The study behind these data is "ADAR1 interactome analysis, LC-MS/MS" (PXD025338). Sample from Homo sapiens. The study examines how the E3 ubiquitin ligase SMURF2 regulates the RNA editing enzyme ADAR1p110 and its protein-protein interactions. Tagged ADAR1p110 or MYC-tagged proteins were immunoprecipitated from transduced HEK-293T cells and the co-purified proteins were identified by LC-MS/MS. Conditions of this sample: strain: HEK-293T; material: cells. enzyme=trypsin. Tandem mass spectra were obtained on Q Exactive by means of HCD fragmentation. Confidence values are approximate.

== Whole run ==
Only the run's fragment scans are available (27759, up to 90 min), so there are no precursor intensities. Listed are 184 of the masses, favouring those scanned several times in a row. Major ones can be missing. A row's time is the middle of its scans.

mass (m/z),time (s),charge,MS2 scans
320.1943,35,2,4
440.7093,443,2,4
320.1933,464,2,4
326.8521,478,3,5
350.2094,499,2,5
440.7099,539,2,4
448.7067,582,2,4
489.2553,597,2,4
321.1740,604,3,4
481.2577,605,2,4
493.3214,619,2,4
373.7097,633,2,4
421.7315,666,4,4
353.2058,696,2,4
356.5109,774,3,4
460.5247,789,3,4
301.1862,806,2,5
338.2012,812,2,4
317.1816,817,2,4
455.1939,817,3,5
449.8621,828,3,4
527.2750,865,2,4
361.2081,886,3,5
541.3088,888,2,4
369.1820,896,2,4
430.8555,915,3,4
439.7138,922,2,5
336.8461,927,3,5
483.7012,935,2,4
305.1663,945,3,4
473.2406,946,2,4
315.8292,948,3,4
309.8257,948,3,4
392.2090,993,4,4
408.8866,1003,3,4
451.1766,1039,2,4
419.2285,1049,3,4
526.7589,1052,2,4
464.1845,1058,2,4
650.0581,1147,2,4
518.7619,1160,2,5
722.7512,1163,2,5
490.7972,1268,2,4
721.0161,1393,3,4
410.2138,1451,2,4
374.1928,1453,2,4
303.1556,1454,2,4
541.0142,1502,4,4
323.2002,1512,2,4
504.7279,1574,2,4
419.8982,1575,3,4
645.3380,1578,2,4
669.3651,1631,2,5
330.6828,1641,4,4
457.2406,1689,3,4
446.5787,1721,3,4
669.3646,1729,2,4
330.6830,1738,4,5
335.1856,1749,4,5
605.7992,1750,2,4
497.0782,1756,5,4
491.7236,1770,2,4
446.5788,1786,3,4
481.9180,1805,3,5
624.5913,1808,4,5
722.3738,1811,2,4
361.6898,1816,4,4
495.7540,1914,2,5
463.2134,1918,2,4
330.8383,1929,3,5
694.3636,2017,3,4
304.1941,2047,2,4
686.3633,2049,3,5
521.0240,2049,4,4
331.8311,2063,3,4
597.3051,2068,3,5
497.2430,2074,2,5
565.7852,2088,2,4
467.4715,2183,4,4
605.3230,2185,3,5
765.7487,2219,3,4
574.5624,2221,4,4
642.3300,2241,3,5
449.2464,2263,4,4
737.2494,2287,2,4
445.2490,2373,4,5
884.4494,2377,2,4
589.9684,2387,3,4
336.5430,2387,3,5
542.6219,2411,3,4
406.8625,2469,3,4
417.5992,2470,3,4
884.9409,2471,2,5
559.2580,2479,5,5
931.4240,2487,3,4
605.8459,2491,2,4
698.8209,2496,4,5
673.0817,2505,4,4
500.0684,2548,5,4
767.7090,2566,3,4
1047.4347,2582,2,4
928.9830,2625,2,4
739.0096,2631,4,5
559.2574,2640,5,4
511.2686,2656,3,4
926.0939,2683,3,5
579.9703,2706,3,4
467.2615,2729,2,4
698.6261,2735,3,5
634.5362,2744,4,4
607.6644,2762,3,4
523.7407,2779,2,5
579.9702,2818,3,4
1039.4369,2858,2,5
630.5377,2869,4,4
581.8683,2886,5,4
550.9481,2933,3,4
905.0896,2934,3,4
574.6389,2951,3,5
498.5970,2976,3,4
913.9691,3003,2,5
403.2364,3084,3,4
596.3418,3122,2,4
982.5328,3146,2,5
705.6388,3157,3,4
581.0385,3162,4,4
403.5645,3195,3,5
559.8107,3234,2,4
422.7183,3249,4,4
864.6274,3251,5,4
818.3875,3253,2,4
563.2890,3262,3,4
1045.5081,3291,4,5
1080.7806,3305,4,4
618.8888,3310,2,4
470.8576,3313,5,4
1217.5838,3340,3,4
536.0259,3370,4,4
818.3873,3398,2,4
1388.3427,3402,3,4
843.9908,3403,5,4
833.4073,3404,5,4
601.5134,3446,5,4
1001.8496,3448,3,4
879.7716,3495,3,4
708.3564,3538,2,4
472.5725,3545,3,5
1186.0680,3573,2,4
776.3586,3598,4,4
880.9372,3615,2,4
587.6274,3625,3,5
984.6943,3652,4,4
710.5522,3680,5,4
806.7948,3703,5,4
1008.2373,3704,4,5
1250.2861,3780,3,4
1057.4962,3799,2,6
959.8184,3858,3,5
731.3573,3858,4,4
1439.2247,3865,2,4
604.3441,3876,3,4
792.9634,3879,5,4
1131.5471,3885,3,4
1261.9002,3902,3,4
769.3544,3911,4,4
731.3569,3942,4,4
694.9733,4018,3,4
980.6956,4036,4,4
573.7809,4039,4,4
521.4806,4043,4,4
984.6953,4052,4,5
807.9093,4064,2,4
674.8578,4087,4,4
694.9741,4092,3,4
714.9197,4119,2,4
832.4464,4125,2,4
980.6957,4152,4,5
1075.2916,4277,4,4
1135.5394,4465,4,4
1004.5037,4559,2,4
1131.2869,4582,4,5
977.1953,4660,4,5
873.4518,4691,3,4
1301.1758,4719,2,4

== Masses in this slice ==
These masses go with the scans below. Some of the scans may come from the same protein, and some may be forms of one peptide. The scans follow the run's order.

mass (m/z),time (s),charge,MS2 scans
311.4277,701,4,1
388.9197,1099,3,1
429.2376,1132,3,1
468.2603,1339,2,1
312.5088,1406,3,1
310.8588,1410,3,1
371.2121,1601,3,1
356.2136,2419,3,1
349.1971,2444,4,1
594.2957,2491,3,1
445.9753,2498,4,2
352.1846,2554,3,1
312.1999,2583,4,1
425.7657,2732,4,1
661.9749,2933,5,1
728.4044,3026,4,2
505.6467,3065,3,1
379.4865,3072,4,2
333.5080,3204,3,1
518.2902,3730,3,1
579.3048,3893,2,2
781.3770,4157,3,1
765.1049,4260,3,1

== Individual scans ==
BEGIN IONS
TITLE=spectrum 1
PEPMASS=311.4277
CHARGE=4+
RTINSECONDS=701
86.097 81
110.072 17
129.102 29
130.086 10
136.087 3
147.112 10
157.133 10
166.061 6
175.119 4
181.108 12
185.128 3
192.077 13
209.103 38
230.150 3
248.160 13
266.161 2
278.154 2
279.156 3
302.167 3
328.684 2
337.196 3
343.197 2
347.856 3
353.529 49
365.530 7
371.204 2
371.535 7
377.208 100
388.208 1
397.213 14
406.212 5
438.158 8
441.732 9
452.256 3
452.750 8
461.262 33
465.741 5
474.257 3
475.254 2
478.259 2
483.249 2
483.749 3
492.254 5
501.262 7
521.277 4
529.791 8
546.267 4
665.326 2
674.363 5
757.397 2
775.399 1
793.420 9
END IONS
Candidates:
1. LAHKYRPETK 0.90
Labelled peaks:
* 86.097 = immonium L/I
* 110.072 = immonium H
* 129.102 = y1-H2O
* 130.086 = y1-NH3
* 147.112 = y1
* 157.133 = a2
* 181.108 = int(AH-CO)
* 185.128 = b2
* 209.103 = int(AH)
* 230.150 = y2-H2O
* 248.160 = y2
* 266.161 = int(HK)
* 337.196 = int(AHK)
* 353.529 = y8+++
* 388.208 = y6-H2O++
* 397.213 = y6++
* 452.256 = y7-H2O++
* 452.750 = y7-NH3++
* 461.262 = y7++
* 474.257 = y4
* 521.277 = y8-NH3++
* 529.791 = y8++
* 546.267 = int(YRPE)
* 793.420 = y6

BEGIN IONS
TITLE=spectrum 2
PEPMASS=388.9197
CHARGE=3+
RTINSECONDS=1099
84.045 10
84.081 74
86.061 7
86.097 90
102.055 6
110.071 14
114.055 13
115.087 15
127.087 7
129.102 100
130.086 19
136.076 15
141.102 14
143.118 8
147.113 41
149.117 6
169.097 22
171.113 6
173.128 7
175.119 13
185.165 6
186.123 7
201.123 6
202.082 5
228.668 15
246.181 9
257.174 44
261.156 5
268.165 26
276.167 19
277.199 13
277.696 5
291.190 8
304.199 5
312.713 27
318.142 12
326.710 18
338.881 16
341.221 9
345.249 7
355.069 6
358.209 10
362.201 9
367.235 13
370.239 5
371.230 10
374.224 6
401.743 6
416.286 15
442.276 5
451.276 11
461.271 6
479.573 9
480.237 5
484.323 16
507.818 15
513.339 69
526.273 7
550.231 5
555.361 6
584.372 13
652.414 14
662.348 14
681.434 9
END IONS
Candidates:
1. GKKVAPAPAVVK 0.99
Labelled peaks:
* 84.081 = immonium K-NH3
* 129.102 = y1-H2O
* 130.086 = y1-NH3
* 147.113 = y1
* 169.097 = b2-NH3
* 173.128 = y3++
* 186.123 = b2
* 246.181 = y2
* 257.174 = y5++
* 268.165 = int(VAP)
* 291.190 = b6++
* 326.710 = b7++
* 341.221 = y7++
* 345.249 = y3
* 367.235 = int(PAVV)
* 416.286 = y4
* 484.323 = b5
* 513.339 = y5
* 584.372 = y6
* 652.414 = b7
* 681.434 = y7

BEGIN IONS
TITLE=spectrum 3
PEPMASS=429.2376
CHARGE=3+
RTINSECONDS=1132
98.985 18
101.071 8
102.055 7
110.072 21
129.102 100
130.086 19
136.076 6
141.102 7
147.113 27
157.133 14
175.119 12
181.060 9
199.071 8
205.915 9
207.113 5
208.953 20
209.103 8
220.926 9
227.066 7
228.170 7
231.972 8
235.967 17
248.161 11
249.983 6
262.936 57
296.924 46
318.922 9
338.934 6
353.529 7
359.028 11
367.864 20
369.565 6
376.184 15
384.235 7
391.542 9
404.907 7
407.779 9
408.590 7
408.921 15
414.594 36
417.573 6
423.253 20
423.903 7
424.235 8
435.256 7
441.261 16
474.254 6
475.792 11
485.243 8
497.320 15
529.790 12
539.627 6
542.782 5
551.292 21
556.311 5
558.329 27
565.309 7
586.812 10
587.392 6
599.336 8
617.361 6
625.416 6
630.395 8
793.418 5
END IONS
Compared with scan 1, the neutral mass is about 43.01 Da heavier. Shared peaks include scan 1's y1, y2, y4 and y6. Shifted by that mass, divided by the ion's charge: that scan's y8++ to 551.292, y8+++ to 367.864.
Candidates:
1. LAHK(+43.01)YRPETK 0.55
2. (+43.01)-LAHKYRPETK 0.30
These differ only in where the modification sits.
Labelled peaks (top candidate):
* 102.055 = immonium E
* 110.072 = immonium H
* 129.102 = y1-H2O
* 130.086 = y1-NH3
* 136.076 = immonium Y
* 147.113 = y1
* 157.133 = a2
* 248.161 = y2
* 367.864 = y8+++
* 391.542 = y9+++
* 474.254 = y4
* 542.782 = y8-NH3++
* 551.292 = y8++
* 586.812 = y9++
* 793.418 = y6

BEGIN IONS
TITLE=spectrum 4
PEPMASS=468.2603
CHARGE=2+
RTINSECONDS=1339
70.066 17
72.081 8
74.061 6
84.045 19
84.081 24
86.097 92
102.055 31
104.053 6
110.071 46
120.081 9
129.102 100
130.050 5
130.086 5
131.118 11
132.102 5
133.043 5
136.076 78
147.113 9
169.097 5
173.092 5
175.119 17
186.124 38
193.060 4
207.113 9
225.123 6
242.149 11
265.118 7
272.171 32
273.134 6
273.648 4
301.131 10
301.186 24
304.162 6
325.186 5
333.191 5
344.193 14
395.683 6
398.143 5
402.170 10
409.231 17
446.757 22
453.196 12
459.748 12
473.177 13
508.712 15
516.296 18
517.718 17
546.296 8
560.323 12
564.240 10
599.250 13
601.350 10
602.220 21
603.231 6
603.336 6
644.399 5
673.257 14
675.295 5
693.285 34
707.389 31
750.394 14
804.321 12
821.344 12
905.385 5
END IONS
Candidates:
1. GKFMK(+43.01)PGK 0.30
Labelled peaks:
* 70.066 = immonium P
* 84.081 = immonium K-NH3
* 104.053 = immonium M
* 120.081 = immonium F
* 129.102 = y1-H2O
* 130.086 = y1-NH3
* 147.113 = y1
* 169.097 = b2-NH3
* 186.124 = b2
* 301.186 = y3
* 333.191 = b3
* 459.748 = prec-NH3++
* 750.394 = y6

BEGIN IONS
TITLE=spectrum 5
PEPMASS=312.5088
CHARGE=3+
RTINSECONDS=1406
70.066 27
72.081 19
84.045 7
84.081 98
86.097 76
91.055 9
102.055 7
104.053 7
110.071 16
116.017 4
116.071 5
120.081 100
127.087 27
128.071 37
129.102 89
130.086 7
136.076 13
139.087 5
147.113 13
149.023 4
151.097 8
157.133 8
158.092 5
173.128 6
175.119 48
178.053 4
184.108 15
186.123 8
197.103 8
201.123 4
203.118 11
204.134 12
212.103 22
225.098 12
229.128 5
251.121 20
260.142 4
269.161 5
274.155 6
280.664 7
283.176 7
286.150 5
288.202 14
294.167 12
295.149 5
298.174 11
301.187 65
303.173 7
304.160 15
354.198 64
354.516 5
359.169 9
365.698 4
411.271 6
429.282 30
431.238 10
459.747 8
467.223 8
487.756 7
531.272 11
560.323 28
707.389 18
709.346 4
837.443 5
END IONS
Candidates:
1. GK(+43.01)FMKPGK 0.50
2. (+43.01)-GKFMKPGK 0.35
These differ only in where the modification sits.
Labelled peaks (top candidate):
* 70.066 = immonium P
* 84.081 = immonium K-NH3
* 104.053 = immonium M
* 120.081 = immonium F
* 129.102 = y1-H2O
* 130.086 = y1-NH3
* 147.113 = y1
* 151.097 = y3++
* 186.123 = y2-H2O
* 204.134 = y2
* 212.103 = b2-NH3
* 229.128 = b2
* 280.664 = y5++
* 283.176 = y3-H2O
* 301.187 = y3
* 354.198 = y6++
* 359.169 = b3-NH3
* 411.271 = y4-H2O
* 429.282 = y4
* 431.238 = y7-NH3++
* 560.323 = y5
* 707.389 = y6

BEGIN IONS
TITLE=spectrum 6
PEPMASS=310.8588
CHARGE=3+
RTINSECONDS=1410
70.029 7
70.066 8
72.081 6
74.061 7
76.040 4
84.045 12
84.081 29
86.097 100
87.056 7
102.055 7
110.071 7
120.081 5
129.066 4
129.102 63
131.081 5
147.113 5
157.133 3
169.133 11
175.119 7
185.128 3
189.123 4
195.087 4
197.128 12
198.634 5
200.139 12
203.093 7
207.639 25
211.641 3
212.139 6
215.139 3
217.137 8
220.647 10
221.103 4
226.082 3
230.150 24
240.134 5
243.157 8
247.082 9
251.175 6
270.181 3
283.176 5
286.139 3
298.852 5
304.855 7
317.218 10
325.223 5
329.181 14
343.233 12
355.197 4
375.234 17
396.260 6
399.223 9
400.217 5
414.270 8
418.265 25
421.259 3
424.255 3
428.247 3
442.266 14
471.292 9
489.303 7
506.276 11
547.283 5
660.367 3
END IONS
Candidates:
1. AKELATKLG 0.99
Labelled peaks:
* 74.061 = immonium T
* 76.040 = y1
* 84.045 = immonium E-H2O
* 84.081 = immonium K-NH3
* 86.097 = immonium L/I
* 102.055 = immonium E
* 189.123 = y2
* 200.139 = b2
* 304.855 = prec-H2O+++
* 317.218 = y3
* 325.223 = int(TKL-H2O)
* 329.181 = b3
* 343.233 = int(TKL)
* 414.270 = a4
* 418.265 = y4
* 421.259 = y8-H2O++
* 424.255 = b4-H2O
* 442.266 = b4
* 471.292 = y5-H2O
* 489.303 = y5

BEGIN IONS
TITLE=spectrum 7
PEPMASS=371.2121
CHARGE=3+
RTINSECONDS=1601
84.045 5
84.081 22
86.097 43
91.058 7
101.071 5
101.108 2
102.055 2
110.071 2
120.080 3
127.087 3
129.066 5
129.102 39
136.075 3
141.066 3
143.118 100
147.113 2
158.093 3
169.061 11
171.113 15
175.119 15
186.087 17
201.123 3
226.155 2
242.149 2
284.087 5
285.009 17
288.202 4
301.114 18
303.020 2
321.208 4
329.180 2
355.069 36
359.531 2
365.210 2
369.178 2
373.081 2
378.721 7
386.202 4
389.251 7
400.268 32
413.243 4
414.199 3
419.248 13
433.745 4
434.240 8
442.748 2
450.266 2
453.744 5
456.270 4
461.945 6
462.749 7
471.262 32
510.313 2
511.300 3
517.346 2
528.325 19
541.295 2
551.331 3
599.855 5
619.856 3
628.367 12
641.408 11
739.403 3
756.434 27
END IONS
Candidates:
1. GIGQDIQPKR 0.99
Labelled peaks:
* 84.045 = immonium Q-NH3
* 84.081 = immonium K-NH3
* 86.097 = immonium L/I
* 101.071 = immonium Q
* 101.108 = immonium K
* 143.118 = a2
* 158.093 = y1-NH3
* 171.113 = b2
* 175.119 = y1
* 186.087 = int(GQ)
* 226.155 = int(PK)
* 242.149 = int(IQ)
* 301.114 = int(GQD)
* 321.208 = y5++
* 365.210 = prec-H2O+++
* 378.721 = y6++
* 400.268 = y3
* 414.199 = int(IGQD)
* 433.745 = y7-H2O++
* 434.240 = y7-NH3++
* 442.748 = y7++
* 462.749 = y8-NH3++
* 471.262 = y8++
* 510.313 = y4-H2O
* 511.300 = y4-NH3
* 528.325 = y4
* 641.408 = y5
* 739.403 = y6-NH3
* 756.434 = y6

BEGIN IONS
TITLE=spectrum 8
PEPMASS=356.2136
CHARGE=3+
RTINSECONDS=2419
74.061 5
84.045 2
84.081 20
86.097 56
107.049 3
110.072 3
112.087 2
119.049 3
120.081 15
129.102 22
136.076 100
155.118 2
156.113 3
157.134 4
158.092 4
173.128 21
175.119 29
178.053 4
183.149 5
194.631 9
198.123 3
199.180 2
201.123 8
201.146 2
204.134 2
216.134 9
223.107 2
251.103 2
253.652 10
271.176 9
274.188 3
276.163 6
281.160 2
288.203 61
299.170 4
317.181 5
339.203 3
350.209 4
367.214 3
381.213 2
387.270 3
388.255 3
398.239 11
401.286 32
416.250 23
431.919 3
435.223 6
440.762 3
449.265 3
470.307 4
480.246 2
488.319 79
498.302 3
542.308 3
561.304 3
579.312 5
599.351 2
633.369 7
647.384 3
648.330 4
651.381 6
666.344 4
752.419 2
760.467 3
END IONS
Candidates:
1. SKTVYSILR 0.99
Labelled peaks:
* 74.061 = immonium T
* 84.081 = immonium K-NH3
* 86.097 = immonium L/I
* 112.087 = immonium R-NH3
* 136.076 = immonium Y
* 158.092 = y1-NH3
* 173.128 = int(TV-CO)
* 175.119 = y1
* 198.123 = b2-H2O
* 201.123 = int(TV)
* 201.146 = y3++
* 216.134 = b2
* 223.107 = int(YS-CO)
* 251.103 = int(YS)
* 271.176 = y2-NH3
* 288.203 = y2
* 299.170 = b3-H2O
* 317.181 = b3
* 350.209 = prec-H2O+++
* 367.214 = y6-NH3++
* 381.213 = b7-H2O++
* 388.255 = a4
* 398.239 = b4-H2O
* 401.286 = y3
* 416.250 = b4
* 470.307 = y4-H2O
* 488.319 = y4
* 561.304 = b5-H2O
* 579.312 = b5
* 633.369 = y5-H2O
* 648.330 = b6-H2O
* 651.381 = y5
* 666.344 = b6

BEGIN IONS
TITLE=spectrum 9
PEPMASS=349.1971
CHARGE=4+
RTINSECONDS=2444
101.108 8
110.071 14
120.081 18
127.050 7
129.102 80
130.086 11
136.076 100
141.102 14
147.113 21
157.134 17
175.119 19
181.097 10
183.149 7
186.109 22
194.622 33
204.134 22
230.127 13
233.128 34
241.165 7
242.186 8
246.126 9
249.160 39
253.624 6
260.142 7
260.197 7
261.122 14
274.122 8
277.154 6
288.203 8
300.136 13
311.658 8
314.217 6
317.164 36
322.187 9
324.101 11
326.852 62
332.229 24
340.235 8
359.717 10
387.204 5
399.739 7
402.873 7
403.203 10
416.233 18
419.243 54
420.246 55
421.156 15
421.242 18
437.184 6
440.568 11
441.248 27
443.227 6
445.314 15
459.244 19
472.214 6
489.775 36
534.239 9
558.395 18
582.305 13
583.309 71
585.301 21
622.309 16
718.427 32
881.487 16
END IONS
Candidates:
1. KMGVPYC(+57.02)IIKGK 0.99
Labelled peaks:
* 101.108 = a1
* 129.102 = y1-H2O
* 130.086 = y1-NH3
* 136.076 = immonium Y
* 147.113 = y1
* 204.134 = y2
* 260.142 = b2
* 300.136 = b3-NH3
* 314.217 = y3-H2O
* 317.164 = b3
* 326.852 = y8+++
* 332.229 = y3
* 359.717 = y6++
* 387.204 = int(C(+57.02)II)
* 416.233 = b4
* 421.156 = int(PYC(+57.02))
* 437.184 = int(YC(+57.02)I)
* 441.248 = y7++
* 445.314 = y4
* 489.775 = y8++
* 534.239 = int(PYC(+57.02)I)
* 558.395 = y5
* 718.427 = y6
* 881.487 = y7

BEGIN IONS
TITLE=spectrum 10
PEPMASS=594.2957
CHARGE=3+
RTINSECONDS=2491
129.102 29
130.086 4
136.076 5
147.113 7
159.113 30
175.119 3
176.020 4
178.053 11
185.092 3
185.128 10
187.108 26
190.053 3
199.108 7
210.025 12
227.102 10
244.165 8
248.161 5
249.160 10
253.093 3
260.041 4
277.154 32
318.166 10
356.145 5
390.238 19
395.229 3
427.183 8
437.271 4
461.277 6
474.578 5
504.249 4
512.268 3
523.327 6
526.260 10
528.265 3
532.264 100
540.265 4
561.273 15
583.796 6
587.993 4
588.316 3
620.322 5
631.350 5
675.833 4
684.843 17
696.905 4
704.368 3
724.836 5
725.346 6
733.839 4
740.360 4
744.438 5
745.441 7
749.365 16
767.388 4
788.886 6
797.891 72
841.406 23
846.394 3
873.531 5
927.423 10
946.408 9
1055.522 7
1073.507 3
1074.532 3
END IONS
Candidates:
1. VSPEEAIKC(+57.02)EDKFTK 0.99
Labelled peaks:
* 129.102 = y1-H2O
* 130.086 = y1-NH3
* 147.113 = y1
* 159.113 = a2
* 187.108 = b2
* 248.161 = y2
* 356.145 = int(PEE)
* 395.229 = y3
* 427.183 = int(PEEA)
* 523.327 = y4
* 528.265 = y8++
* 532.264 = y13+++
* 540.265 = int(PEEAI)
* 561.273 = y14+++
* 620.322 = y10++
* 675.833 = y11-H2O++
* 684.843 = y11++
* 740.360 = y12-H2O++
* 749.365 = y12++
* 767.388 = y6
* 788.886 = y13-H2O++
* 797.891 = y13++
* 841.406 = y14++
* 927.423 = y7
* 1055.522 = y8

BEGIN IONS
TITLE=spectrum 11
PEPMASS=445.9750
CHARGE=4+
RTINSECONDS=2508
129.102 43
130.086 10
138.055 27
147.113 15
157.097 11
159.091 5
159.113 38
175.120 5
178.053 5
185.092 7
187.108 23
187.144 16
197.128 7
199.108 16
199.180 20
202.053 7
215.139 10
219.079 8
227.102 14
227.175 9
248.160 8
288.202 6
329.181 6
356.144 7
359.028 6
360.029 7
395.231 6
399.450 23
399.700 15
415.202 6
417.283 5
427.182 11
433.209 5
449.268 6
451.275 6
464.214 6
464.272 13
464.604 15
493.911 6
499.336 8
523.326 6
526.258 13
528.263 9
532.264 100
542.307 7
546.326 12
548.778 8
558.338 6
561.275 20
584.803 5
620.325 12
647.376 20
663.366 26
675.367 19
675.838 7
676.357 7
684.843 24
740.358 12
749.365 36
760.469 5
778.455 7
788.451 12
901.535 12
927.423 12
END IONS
The same neutral mass as scan 10, in a different charge state and at about the same time. Recurring here: scan 10's y4, y7, y8++, y10++, y11++, y12++, y13+++ and y14+++.
Candidates:
1. VSPEEAIKC(+57.02)EDKFTK 0.99
Labelled peaks:
* 129.102 = y1-H2O
* 130.086 = y1-NH3
* 147.113 = y1
* 157.097 = int(SP-CO)
* 159.113 = a2
* 185.092 = int(SP)
* 187.108 = b2
* 199.108 = int(PE-CO)
* 227.102 = int(PE)
* 248.160 = y2
* 356.144 = int(PEE)
* 395.231 = y3
* 399.450 = y13++++
* 399.700 = y13++++ isotope
* 427.182 = int(PEEA)
* 464.214 = y7++
* 523.326 = y4
* 528.263 = y8++
* 532.264 = y13+++
* 561.275 = y14+++
* 584.803 = y9++
* 620.325 = y10++
* 675.838 = y11-H2O++
* 684.843 = y11++
* 740.358 = y12-H2O++
* 749.365 = y12++
* 927.423 = y7

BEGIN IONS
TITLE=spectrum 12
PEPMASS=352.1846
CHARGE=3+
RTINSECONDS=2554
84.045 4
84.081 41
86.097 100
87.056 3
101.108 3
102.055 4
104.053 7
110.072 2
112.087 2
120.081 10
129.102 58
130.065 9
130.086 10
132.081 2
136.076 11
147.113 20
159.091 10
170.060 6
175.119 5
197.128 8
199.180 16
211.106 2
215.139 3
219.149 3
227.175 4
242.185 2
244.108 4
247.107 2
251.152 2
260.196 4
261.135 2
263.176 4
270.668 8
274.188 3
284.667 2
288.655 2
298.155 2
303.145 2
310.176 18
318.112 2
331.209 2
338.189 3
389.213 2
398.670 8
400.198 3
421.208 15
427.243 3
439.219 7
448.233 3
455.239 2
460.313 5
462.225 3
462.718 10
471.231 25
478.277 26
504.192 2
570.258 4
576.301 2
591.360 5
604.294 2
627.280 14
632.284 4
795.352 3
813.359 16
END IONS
Candidates:
1. LKWGMEYK 0.99
Labelled peaks:
* 84.045 = immonium E-H2O
* 84.081 = immonium K-NH3
* 86.097 = immonium L/I
* 101.108 = immonium K
* 102.055 = immonium E
* 104.053 = immonium M
* 129.102 = y1-H2O
* 130.086 = y1-NH3
* 136.076 = immonium Y
* 147.113 = y1
* 159.091 = immonium W
* 211.106 = y3-H2O++
* 242.185 = b2
* 244.108 = int(WG)
* 310.176 = y2
* 318.112 = int(GME)
* 398.670 = y6-NH3++
* 421.208 = y3-H2O
* 439.219 = y3
* 462.225 = y7-H2O++
* 462.718 = y7-NH3++
* 471.231 = y7++
* 504.192 = int(WGME)
* 570.258 = y4
* 627.280 = y5
* 795.352 = y6-H2O
* 813.359 = y6

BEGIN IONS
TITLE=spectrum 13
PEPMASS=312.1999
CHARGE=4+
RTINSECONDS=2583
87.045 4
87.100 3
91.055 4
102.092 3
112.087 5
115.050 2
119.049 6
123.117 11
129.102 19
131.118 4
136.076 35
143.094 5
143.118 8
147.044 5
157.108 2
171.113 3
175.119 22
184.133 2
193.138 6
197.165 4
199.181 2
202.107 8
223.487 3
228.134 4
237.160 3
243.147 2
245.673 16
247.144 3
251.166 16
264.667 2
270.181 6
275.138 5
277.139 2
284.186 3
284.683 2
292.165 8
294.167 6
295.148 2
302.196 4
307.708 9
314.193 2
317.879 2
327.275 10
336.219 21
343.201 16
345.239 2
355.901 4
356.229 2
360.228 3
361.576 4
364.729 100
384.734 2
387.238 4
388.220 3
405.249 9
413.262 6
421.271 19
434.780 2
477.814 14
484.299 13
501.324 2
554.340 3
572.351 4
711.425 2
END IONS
Candidates:
1. YKLLGGLAVRR 0.99
Labelled peaks:
* 112.087 = immonium R-NH3
* 115.050 = int(GG)
* 136.076 = immonium Y
* 143.118 = int(LG-CO)
* 157.108 = y1-H2O
* 171.113 = int(LG)
* 175.119 = y1
* 228.134 = int(LGG)
* 251.166 = y4++
* 275.138 = b2-NH3
* 292.165 = b2
* 307.708 = y5++
* 314.193 = y2-NH3
* 336.219 = y6++
* 361.576 = y10+++
* 364.729 = y7++
* 387.238 = b3-H2O
* 388.220 = b3-NH3
* 405.249 = b3
* 413.262 = y3-NH3
* 421.271 = y8++
* 477.814 = y9++
* 484.299 = y4-NH3
* 501.324 = y4
* 711.425 = y7-NH3

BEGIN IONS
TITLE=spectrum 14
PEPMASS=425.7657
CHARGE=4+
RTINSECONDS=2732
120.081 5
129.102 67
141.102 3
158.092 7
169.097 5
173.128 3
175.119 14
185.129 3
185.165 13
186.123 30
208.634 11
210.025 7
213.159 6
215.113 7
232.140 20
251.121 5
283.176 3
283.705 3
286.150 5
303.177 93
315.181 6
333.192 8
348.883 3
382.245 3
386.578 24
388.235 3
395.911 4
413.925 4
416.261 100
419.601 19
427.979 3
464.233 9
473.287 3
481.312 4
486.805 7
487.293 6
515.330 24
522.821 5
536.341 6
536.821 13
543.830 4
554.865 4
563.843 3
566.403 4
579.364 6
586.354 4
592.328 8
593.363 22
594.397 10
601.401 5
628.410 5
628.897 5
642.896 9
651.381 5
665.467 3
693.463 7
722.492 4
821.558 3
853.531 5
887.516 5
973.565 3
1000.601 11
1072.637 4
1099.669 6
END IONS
Candidates:
1. GKFMKPGKVVLVLAGR 0.99
Labelled peaks:
* 120.081 = immonium F
* 158.092 = y1-NH3
* 169.097 = b2-NH3
* 175.119 = y1
* 185.129 = int(LA)
* 185.165 = int(VL-CO)
* 186.123 = b2
* 208.634 = y4++
* 213.159 = int(VL)
* 215.113 = y2-NH3
* 232.140 = y2
* 283.176 = int(KPG)
* 286.150 = y3-NH3
* 303.177 = y3
* 315.181 = b3-H2O
* 333.192 = b3
* 382.245 = int(PGKV)
* 395.911 = b11+++
* 416.261 = y4
* 464.233 = b4
* 481.312 = int(PGKVV)
* 515.330 = y5
* 536.821 = b10++
* 554.865 = y11++
* 592.328 = b5
* 593.363 = b11++
* 594.397 = int(PGKVVL)
* 628.410 = y6
* 642.896 = b12++
* 973.565 = b9
* 1072.637 = b10

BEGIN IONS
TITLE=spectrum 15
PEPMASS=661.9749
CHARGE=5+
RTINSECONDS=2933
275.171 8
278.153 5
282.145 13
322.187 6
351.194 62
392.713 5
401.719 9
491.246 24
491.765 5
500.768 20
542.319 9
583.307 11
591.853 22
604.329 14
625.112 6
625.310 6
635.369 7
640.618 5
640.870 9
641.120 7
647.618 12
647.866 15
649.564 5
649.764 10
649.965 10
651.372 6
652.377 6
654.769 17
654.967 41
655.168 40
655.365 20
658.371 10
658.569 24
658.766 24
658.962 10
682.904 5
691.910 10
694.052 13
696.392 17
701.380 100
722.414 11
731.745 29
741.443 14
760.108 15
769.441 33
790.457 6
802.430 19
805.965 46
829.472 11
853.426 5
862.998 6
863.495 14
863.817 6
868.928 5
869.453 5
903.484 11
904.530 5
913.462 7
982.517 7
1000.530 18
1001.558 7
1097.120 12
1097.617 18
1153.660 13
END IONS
Candidates:
1. IGPKKPLPDHVSIVEPKDEILPTTPISEQK 0.99
Labelled peaks:
* 275.171 = y2
* 351.194 = y6++
* 392.713 = y7-H2O++
* 401.719 = y7++
* 491.246 = y4
* 491.765 = y9-H2O++
* 500.768 = y9++
* 542.319 = b10++
* 583.307 = int(PKDEI)
* 591.853 = b11++
* 604.329 = y5
* 635.369 = b12++
* 658.371 = prec-H2O^5
* 658.569 = prec-NH3^5
* 658.766 = prec-NH3^5 isotope
* 658.962 = prec-NH3^5 2nd isotope
* 682.904 = b13-H2O++
* 691.910 = b13++
* 694.052 = b19+++
* 696.392 = int(PKDEIL)
* 701.380 = y6
* 731.745 = b20+++
* 741.443 = b14++
* 769.441 = b21+++
* 802.430 = y7
* 805.965 = b15++
* 903.484 = y8
* 982.517 = y9-H2O
* 1000.530 = y9
* 1097.120 = b20++
* 1097.617 = b20++ isotope
* 1153.660 = b21++

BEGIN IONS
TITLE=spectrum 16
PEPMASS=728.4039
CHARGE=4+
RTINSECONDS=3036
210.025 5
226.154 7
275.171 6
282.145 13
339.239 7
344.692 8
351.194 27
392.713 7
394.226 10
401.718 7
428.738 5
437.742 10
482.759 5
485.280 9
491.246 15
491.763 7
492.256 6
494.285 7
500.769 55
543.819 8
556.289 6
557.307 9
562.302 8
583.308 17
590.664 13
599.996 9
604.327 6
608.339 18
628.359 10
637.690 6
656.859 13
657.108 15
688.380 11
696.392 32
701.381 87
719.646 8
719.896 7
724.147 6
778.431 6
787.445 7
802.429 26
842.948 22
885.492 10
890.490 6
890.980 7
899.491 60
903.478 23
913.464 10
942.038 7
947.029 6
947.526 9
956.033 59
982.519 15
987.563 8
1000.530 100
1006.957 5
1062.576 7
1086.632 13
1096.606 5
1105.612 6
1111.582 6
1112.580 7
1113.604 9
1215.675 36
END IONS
Relative to scan 15, the neutral mass is about 395.25 Da lighter. The peaks in common include that scan's y5, y6, y6++, y7, y7++, y8, y9 and y9++. Shifted by that mass, divided by the ion's charge: scan 15's b10++ to 344.692 (b6++ here), b11++ to 394.226 (b7++ here), b12++ to 437.742 (b8++ here), b13++ to 494.285 (b9++ here), b14++ to 543.819 (b10++ here).
Candidates:
1. KPLPDHVSIVEPKDEILPTTPISEQK 0.99
Labelled peaks:
* 226.154 = b2
* 275.171 = y2
* 339.239 = b3
* 344.692 = b6++
* 351.194 = y6++
* 392.713 = y7-H2O++
* 394.226 = b7++
* 401.718 = y7++
* 428.738 = b8-H2O++
* 437.742 = b8++
* 485.280 = b9-H2O++
* 491.246 = y4
* 491.763 = y9-H2O++
* 492.256 = y9-NH3++
* 494.285 = b9++
* 500.769 = y9++
* 543.819 = b10++
* 557.307 = y10++
* 562.302 = b15+++
* 583.308 = int(PKDEI)
* 599.996 = b16+++
* 604.327 = y5
* 608.339 = b11++
* 637.690 = b17+++
* 688.380 = b6
* 696.392 = int(PKDEIL)
* 701.381 = y6
* 724.147 = prec-NH3++++
* 778.431 = b14++
* 787.445 = b7
* 802.429 = y7
* 842.948 = b15++
* 890.490 = b16-H2O++
* 890.980 = b16-NH3++
* 899.491 = b16++
* 903.478 = y8
* 947.029 = b17-H2O++
* 947.526 = b17-NH3++
* 956.033 = b17++
* 982.519 = y9-H2O
* 987.563 = b9
* 1000.530 = y9
* 1062.576 = y19++
* 1086.632 = b10
* 1105.612 = b20++
* 1113.604 = y10
* 1215.675 = b11

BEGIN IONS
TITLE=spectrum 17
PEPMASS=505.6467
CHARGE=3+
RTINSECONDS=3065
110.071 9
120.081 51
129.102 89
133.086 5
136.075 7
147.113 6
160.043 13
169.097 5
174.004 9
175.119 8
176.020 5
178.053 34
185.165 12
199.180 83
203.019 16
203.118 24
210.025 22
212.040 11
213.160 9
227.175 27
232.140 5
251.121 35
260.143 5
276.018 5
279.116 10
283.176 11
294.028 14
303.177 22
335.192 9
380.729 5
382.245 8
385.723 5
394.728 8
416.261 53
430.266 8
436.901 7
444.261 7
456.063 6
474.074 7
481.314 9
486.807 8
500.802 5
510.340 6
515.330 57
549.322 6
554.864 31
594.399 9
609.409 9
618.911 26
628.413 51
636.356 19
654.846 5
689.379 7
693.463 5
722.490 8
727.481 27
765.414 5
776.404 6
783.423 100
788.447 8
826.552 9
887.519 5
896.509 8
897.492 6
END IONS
Relative to scan 14, the neutral mass is about 185.12 Da lighter. Shared peaks include scan 14's y1, y2, y3, y4, y5, y6 and y11++. Moved by the same mass, divided by the ion's charge: scan 14's b4 to 279.116 (b2 here), b9 to 788.447 (b7 here), b10 to 887.519 (b8 here), b10++ to 444.261 (b8++ here), b11++ to 500.802 (b9++ here).
Candidates:
1. FMKPGKVVLVLAGR 0.99
Labelled peaks:
* 120.081 = immonium F
* 175.119 = y1
* 232.140 = y2
* 251.121 = a2
* 279.116 = b2
* 283.176 = int(KPG)
* 303.177 = y3
* 382.245 = int(PGKV)
* 385.723 = b7-H2O++
* 394.728 = b7++
* 416.261 = y4
* 444.261 = b8++
* 481.314 = int(PGKVV)
* 500.802 = b9++
* 515.330 = y5
* 554.864 = y11++
* 594.399 = int(PGKVVL)
* 618.911 = y12++
* 628.413 = y6
* 689.379 = b6
* 727.481 = y7
* 788.447 = b7
* 826.552 = y8
* 887.519 = b8

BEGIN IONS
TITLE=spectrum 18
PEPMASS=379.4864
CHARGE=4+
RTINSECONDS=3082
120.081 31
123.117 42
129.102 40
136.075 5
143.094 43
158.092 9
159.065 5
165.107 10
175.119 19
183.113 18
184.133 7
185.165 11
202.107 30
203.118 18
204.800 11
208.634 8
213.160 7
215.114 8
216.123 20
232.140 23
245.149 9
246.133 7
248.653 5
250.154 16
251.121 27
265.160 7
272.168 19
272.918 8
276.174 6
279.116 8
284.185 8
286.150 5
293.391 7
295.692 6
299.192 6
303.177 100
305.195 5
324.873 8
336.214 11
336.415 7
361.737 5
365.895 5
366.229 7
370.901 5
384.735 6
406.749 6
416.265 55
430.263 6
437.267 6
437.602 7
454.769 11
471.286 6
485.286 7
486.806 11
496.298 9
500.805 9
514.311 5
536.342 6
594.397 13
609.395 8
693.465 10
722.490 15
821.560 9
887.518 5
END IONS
The same neutral mass as scan 17, in a different charge state and at about the same time. The peaks in common include that scan's b2, b8, b9++, y1, y2, y3 and y4.
Candidates:
1. FMKPGKVVLVLAGR 0.99
Labelled peaks:
* 120.081 = immonium F
* 158.092 = y1-NH3
* 175.119 = y1
* 208.634 = y4++
* 215.114 = y2-NH3
* 232.140 = y2
* 251.121 = a2
* 279.116 = b2
* 286.150 = y3-NH3
* 303.177 = y3
* 416.265 = y4
* 500.805 = b9++
* 594.397 = int(PGKVVL)
* 887.518 = b8

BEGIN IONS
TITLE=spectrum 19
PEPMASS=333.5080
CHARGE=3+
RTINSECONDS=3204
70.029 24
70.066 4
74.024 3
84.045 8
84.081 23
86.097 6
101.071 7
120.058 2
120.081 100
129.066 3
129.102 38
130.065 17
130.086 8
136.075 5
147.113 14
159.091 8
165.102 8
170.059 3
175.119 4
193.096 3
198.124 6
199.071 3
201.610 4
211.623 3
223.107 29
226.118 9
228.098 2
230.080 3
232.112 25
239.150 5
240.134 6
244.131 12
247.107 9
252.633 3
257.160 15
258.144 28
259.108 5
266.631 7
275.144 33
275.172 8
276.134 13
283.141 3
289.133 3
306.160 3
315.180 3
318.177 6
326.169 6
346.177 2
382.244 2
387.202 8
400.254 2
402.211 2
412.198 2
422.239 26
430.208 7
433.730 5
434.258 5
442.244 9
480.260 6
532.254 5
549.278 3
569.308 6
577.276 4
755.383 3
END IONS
Candidates:
1. N(+0.98)KWFFQK 0.99
Labelled peaks:
* 84.045 = immonium Q-NH3
* 84.081 = immonium K-NH3
* 101.071 = immonium Q
* 120.081 = immonium F
* 129.102 = y1-H2O
* 130.086 = y1-NH3
* 147.113 = y1
* 159.091 = immonium W
* 211.623 = y3++
* 226.118 = b2-H2O
* 244.131 = b2
* 257.160 = y2-H2O
* 258.144 = y2-NH3
* 275.172 = y2
* 276.134 = int(FQ)
* 315.180 = int(KW)
* 402.211 = a3
* 412.198 = b3-H2O
* 422.239 = y3
* 430.208 = b3
* 433.730 = y6-NH3++
* 442.244 = y6++
* 549.278 = a4
* 569.308 = y4
* 577.276 = b4
* 755.383 = y5

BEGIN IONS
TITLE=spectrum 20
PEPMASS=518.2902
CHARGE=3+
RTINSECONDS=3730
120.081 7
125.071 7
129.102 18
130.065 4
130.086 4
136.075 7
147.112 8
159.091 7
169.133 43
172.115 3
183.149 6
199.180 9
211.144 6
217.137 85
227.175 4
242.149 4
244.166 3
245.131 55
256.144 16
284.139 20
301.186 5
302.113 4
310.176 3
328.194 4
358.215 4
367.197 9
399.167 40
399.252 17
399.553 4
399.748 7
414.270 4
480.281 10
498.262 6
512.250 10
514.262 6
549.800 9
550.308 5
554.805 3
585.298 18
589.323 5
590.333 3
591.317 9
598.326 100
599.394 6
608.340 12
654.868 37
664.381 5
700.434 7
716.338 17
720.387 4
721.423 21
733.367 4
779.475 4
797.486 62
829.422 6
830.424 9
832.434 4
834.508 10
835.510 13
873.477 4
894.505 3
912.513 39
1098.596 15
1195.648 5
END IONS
Candidates:
1. IMLPWDPTGKIGPK 0.99
Labelled peaks:
* 129.102 = y1-H2O
* 130.086 = y1-NH3
* 147.112 = y1
* 159.091 = immonium W
* 183.149 = int(LP-CO)
* 211.144 = int(LP)
* 217.137 = a2
* 244.166 = y2
* 245.131 = b2
* 256.144 = int(PW-CO)
* 284.139 = int(PW)
* 301.186 = y3
* 302.113 = int(WD)
* 358.215 = b3
* 399.167 = int(PWD)
* 414.270 = y4
* 512.250 = int(LPWD)
* 549.800 = y10++
* 589.323 = y11-H2O++
* 598.326 = y11++
* 654.868 = y12++
* 700.434 = y7
* 720.387 = y13++
* 779.475 = y8-H2O
* 797.486 = y8
* 894.505 = y9-H2O
* 912.513 = y9
* 1098.596 = y10
* 1195.648 = y11

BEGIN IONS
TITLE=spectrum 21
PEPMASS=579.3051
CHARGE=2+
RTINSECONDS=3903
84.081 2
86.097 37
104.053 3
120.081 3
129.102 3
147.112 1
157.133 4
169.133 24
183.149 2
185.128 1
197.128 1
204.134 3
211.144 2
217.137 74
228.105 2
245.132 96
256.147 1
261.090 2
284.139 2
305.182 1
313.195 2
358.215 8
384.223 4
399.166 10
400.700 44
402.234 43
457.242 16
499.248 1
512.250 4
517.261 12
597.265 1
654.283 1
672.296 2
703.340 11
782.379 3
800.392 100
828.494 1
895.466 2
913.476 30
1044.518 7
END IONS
Against scan 20, the neutral mass is about 395.25 Da lighter. The peaks in common include scan 20's b2, b3 and y1. Shifted by that mass: that scan's y7 to 305.182 (y3 here), y8 to 402.234 (y4 here), y9 to 517.261 (y5 here), y10 to 703.340 (y6 here), y11 to 800.392 (y7 here).
Candidates:
1. IMLPWDPTGK 0.99
Labelled peaks:
* 84.081 = immonium K-NH3
* 86.097 = immonium L/I
* 104.053 = immonium M
* 129.102 = y1-H2O
* 147.112 = y1
* 183.149 = int(LP-CO)
* 204.134 = y2
* 211.144 = int(LP)
* 217.137 = a2
* 245.132 = b2
* 284.139 = int(PW)
* 305.182 = y3
* 358.215 = b3
* 384.223 = y4-H2O
* 399.166 = int(PWD)
* 400.700 = y7++
* 402.234 = y4
* 457.242 = y8++
* 499.248 = y5-H2O
* 512.250 = int(LPWD)
* 517.261 = y5
* 597.265 = int(PWDPT)
* 654.283 = int(PWDPTG)
* 703.340 = y6
* 782.379 = y7-H2O
* 800.392 = y7
* 895.466 = y8-H2O
* 913.476 = y8
* 1044.518 = y9

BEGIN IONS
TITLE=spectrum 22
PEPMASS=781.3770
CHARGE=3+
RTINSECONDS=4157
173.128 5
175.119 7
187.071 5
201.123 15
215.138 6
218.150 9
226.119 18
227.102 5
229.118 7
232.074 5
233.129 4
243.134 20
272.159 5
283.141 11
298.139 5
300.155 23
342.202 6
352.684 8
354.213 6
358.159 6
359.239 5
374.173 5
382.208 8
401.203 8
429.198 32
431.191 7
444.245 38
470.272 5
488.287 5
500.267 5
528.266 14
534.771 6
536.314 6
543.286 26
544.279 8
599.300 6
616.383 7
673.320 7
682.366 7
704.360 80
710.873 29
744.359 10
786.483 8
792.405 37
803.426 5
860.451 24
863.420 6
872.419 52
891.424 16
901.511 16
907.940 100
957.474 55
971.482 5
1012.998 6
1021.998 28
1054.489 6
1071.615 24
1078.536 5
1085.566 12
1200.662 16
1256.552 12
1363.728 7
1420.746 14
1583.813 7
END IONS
Candidates:
1. ADIEVAC(+57.02)YGYEGIDAVKEALR 0.90
Labelled peaks:
* 175.119 = y1
* 187.071 = b2
* 201.123 = int(DI-CO)
* 215.138 = int(IE-CO)
* 229.118 = int(DI)
* 232.074 = int(AC(+57.02))
* 243.134 = int(IE)
* 272.159 = a3
* 300.155 = b3
* 342.202 = int(IEV)
* 358.159 = int(DIE)
* 359.239 = y3
* 401.203 = a4
* 429.198 = b4
* 470.272 = y4-H2O
* 488.287 = y4
* 500.267 = a5
* 528.266 = b5
* 536.314 = y10++
* 599.300 = b6
* 616.383 = y5
* 682.366 = y12++
* 710.873 = y13++
* 786.483 = y7
* 792.405 = y14++
* 863.420 = y15-H2O++
* 872.419 = y15++
* 901.511 = y8
* 907.940 = y16++
* 957.474 = y17++
* 1012.998 = y18-H2O++
* 1021.998 = y18++
* 1071.615 = y10
* 1078.536 = y19++
* 1200.662 = y11
* 1363.728 = y12
* 1420.746 = y13
* 1583.813 = y14

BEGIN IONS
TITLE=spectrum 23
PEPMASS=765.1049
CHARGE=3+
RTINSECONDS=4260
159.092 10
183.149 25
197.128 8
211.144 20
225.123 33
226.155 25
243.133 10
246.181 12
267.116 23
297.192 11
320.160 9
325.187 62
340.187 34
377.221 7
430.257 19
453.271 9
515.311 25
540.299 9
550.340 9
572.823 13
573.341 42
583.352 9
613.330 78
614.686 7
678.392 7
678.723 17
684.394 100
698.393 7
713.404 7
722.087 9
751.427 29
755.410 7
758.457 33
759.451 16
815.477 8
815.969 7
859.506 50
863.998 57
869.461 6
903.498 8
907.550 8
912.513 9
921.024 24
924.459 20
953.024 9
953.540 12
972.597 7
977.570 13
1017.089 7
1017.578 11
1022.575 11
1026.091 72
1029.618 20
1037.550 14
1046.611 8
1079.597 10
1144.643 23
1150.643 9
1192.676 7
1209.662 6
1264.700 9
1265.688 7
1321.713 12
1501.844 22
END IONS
Candidates:
1. (+43.01)-SLPLNPKPFLNGLTGKPVMVK 0.35
Labelled peaks:
* 246.181 = y2
* 325.187 = int(PLN)
* 377.221 = y3
* 430.257 = y8++
* 515.311 = y10++
* 573.341 = y5
* 758.457 = y7
* 859.506 = y8
* 972.597 = y9
* 1017.089 = y19-NH3++
* 1029.618 = y10
* 1264.700 = b11
* 1321.713 = b12

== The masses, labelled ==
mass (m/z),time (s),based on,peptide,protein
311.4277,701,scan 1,LAHKYRPETK,RPL7A
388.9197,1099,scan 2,GKKVAPAPAVVK,RPL7A
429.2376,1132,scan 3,LAHK(+43.01)YRPETK (site uncertain),RPL7A
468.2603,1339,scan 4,GKFMK(+43.01)PGK (only a guess),"RPL27, if the peptide is right"
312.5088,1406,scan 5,GK(+43.01)FMKPGK (site uncertain),RPL27
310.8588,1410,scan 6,AKELATKLG,RPL7A
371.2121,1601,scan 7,GIGQDIQPKR,RPL7A
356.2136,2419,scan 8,SKTVYSILR,EIF2S1
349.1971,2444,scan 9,KMGVPYC(+57.02)IIKGK,RPL7A
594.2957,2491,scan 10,VSPEEAIKC(+57.02)EDKFTK,EIF2S1
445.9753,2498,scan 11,VSPEEAIKC(+57.02)EDKFTK,EIF2S1
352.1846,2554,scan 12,LKWGMEYK,SNRPF
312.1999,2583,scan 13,YKLLGGLAVRR,RPS3
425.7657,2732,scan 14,GKFMKPGKVVLVLAGR,RPL27
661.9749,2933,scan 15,IGPKKPLPDHVSIVEPKDEILPTTPISEQK,RPS3
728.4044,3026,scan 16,KPLPDHVSIVEPKDEILPTTPISEQK,RPS3
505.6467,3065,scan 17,FMKPGKVVLVLAGR,RPL27
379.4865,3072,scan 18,FMKPGKVVLVLAGR,RPL27
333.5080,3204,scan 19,N(+0.98)KWFFQK,RPL27
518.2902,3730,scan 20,IMLPWDPTGKIGPK,RPS3
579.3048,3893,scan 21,IMLPWDPTGK,RPS3
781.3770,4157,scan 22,ADIEVAC(+57.02)YGYEGIDAVKEALR,EIF2S1
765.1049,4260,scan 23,(+43.01)-SLPLNPKPFLNGLTGKPVMVK (only a guess),"SNRPF, if the peptide is right"

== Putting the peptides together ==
- Scans 1, 2, 3, 6, 7 and 9: 5 peptides of Large ribosomal subunit protein eL8 (RPL7A, P62424). These scans cover residues 9-20, 40-49, 98-107, 176-187 and 258-266 of its 266 residues.
- Scans 5, 14, 17, 18 and 19: 4 peptides of Large ribosomal subunit protein eL27 (RPL27, P61353). These scans cover residues 2-17 and 127-133 of its 136 residues. Scan 4 may belong here too.
- Scans 8, 10, 11 and 22: 3 peptides of Eukaryotic translation initiation factor 2 subunit 1 (EIF2S1, P05198). These scans cover residues 90-113 and 193-213 of its 315 residues.
- Scans 13, 15, 16, 20 and 21: 5 peptides of Small ribosomal subunit protein uS3 (RPS3, P23396). These scans cover residues 107-117 and 188-227 of its 243 residues.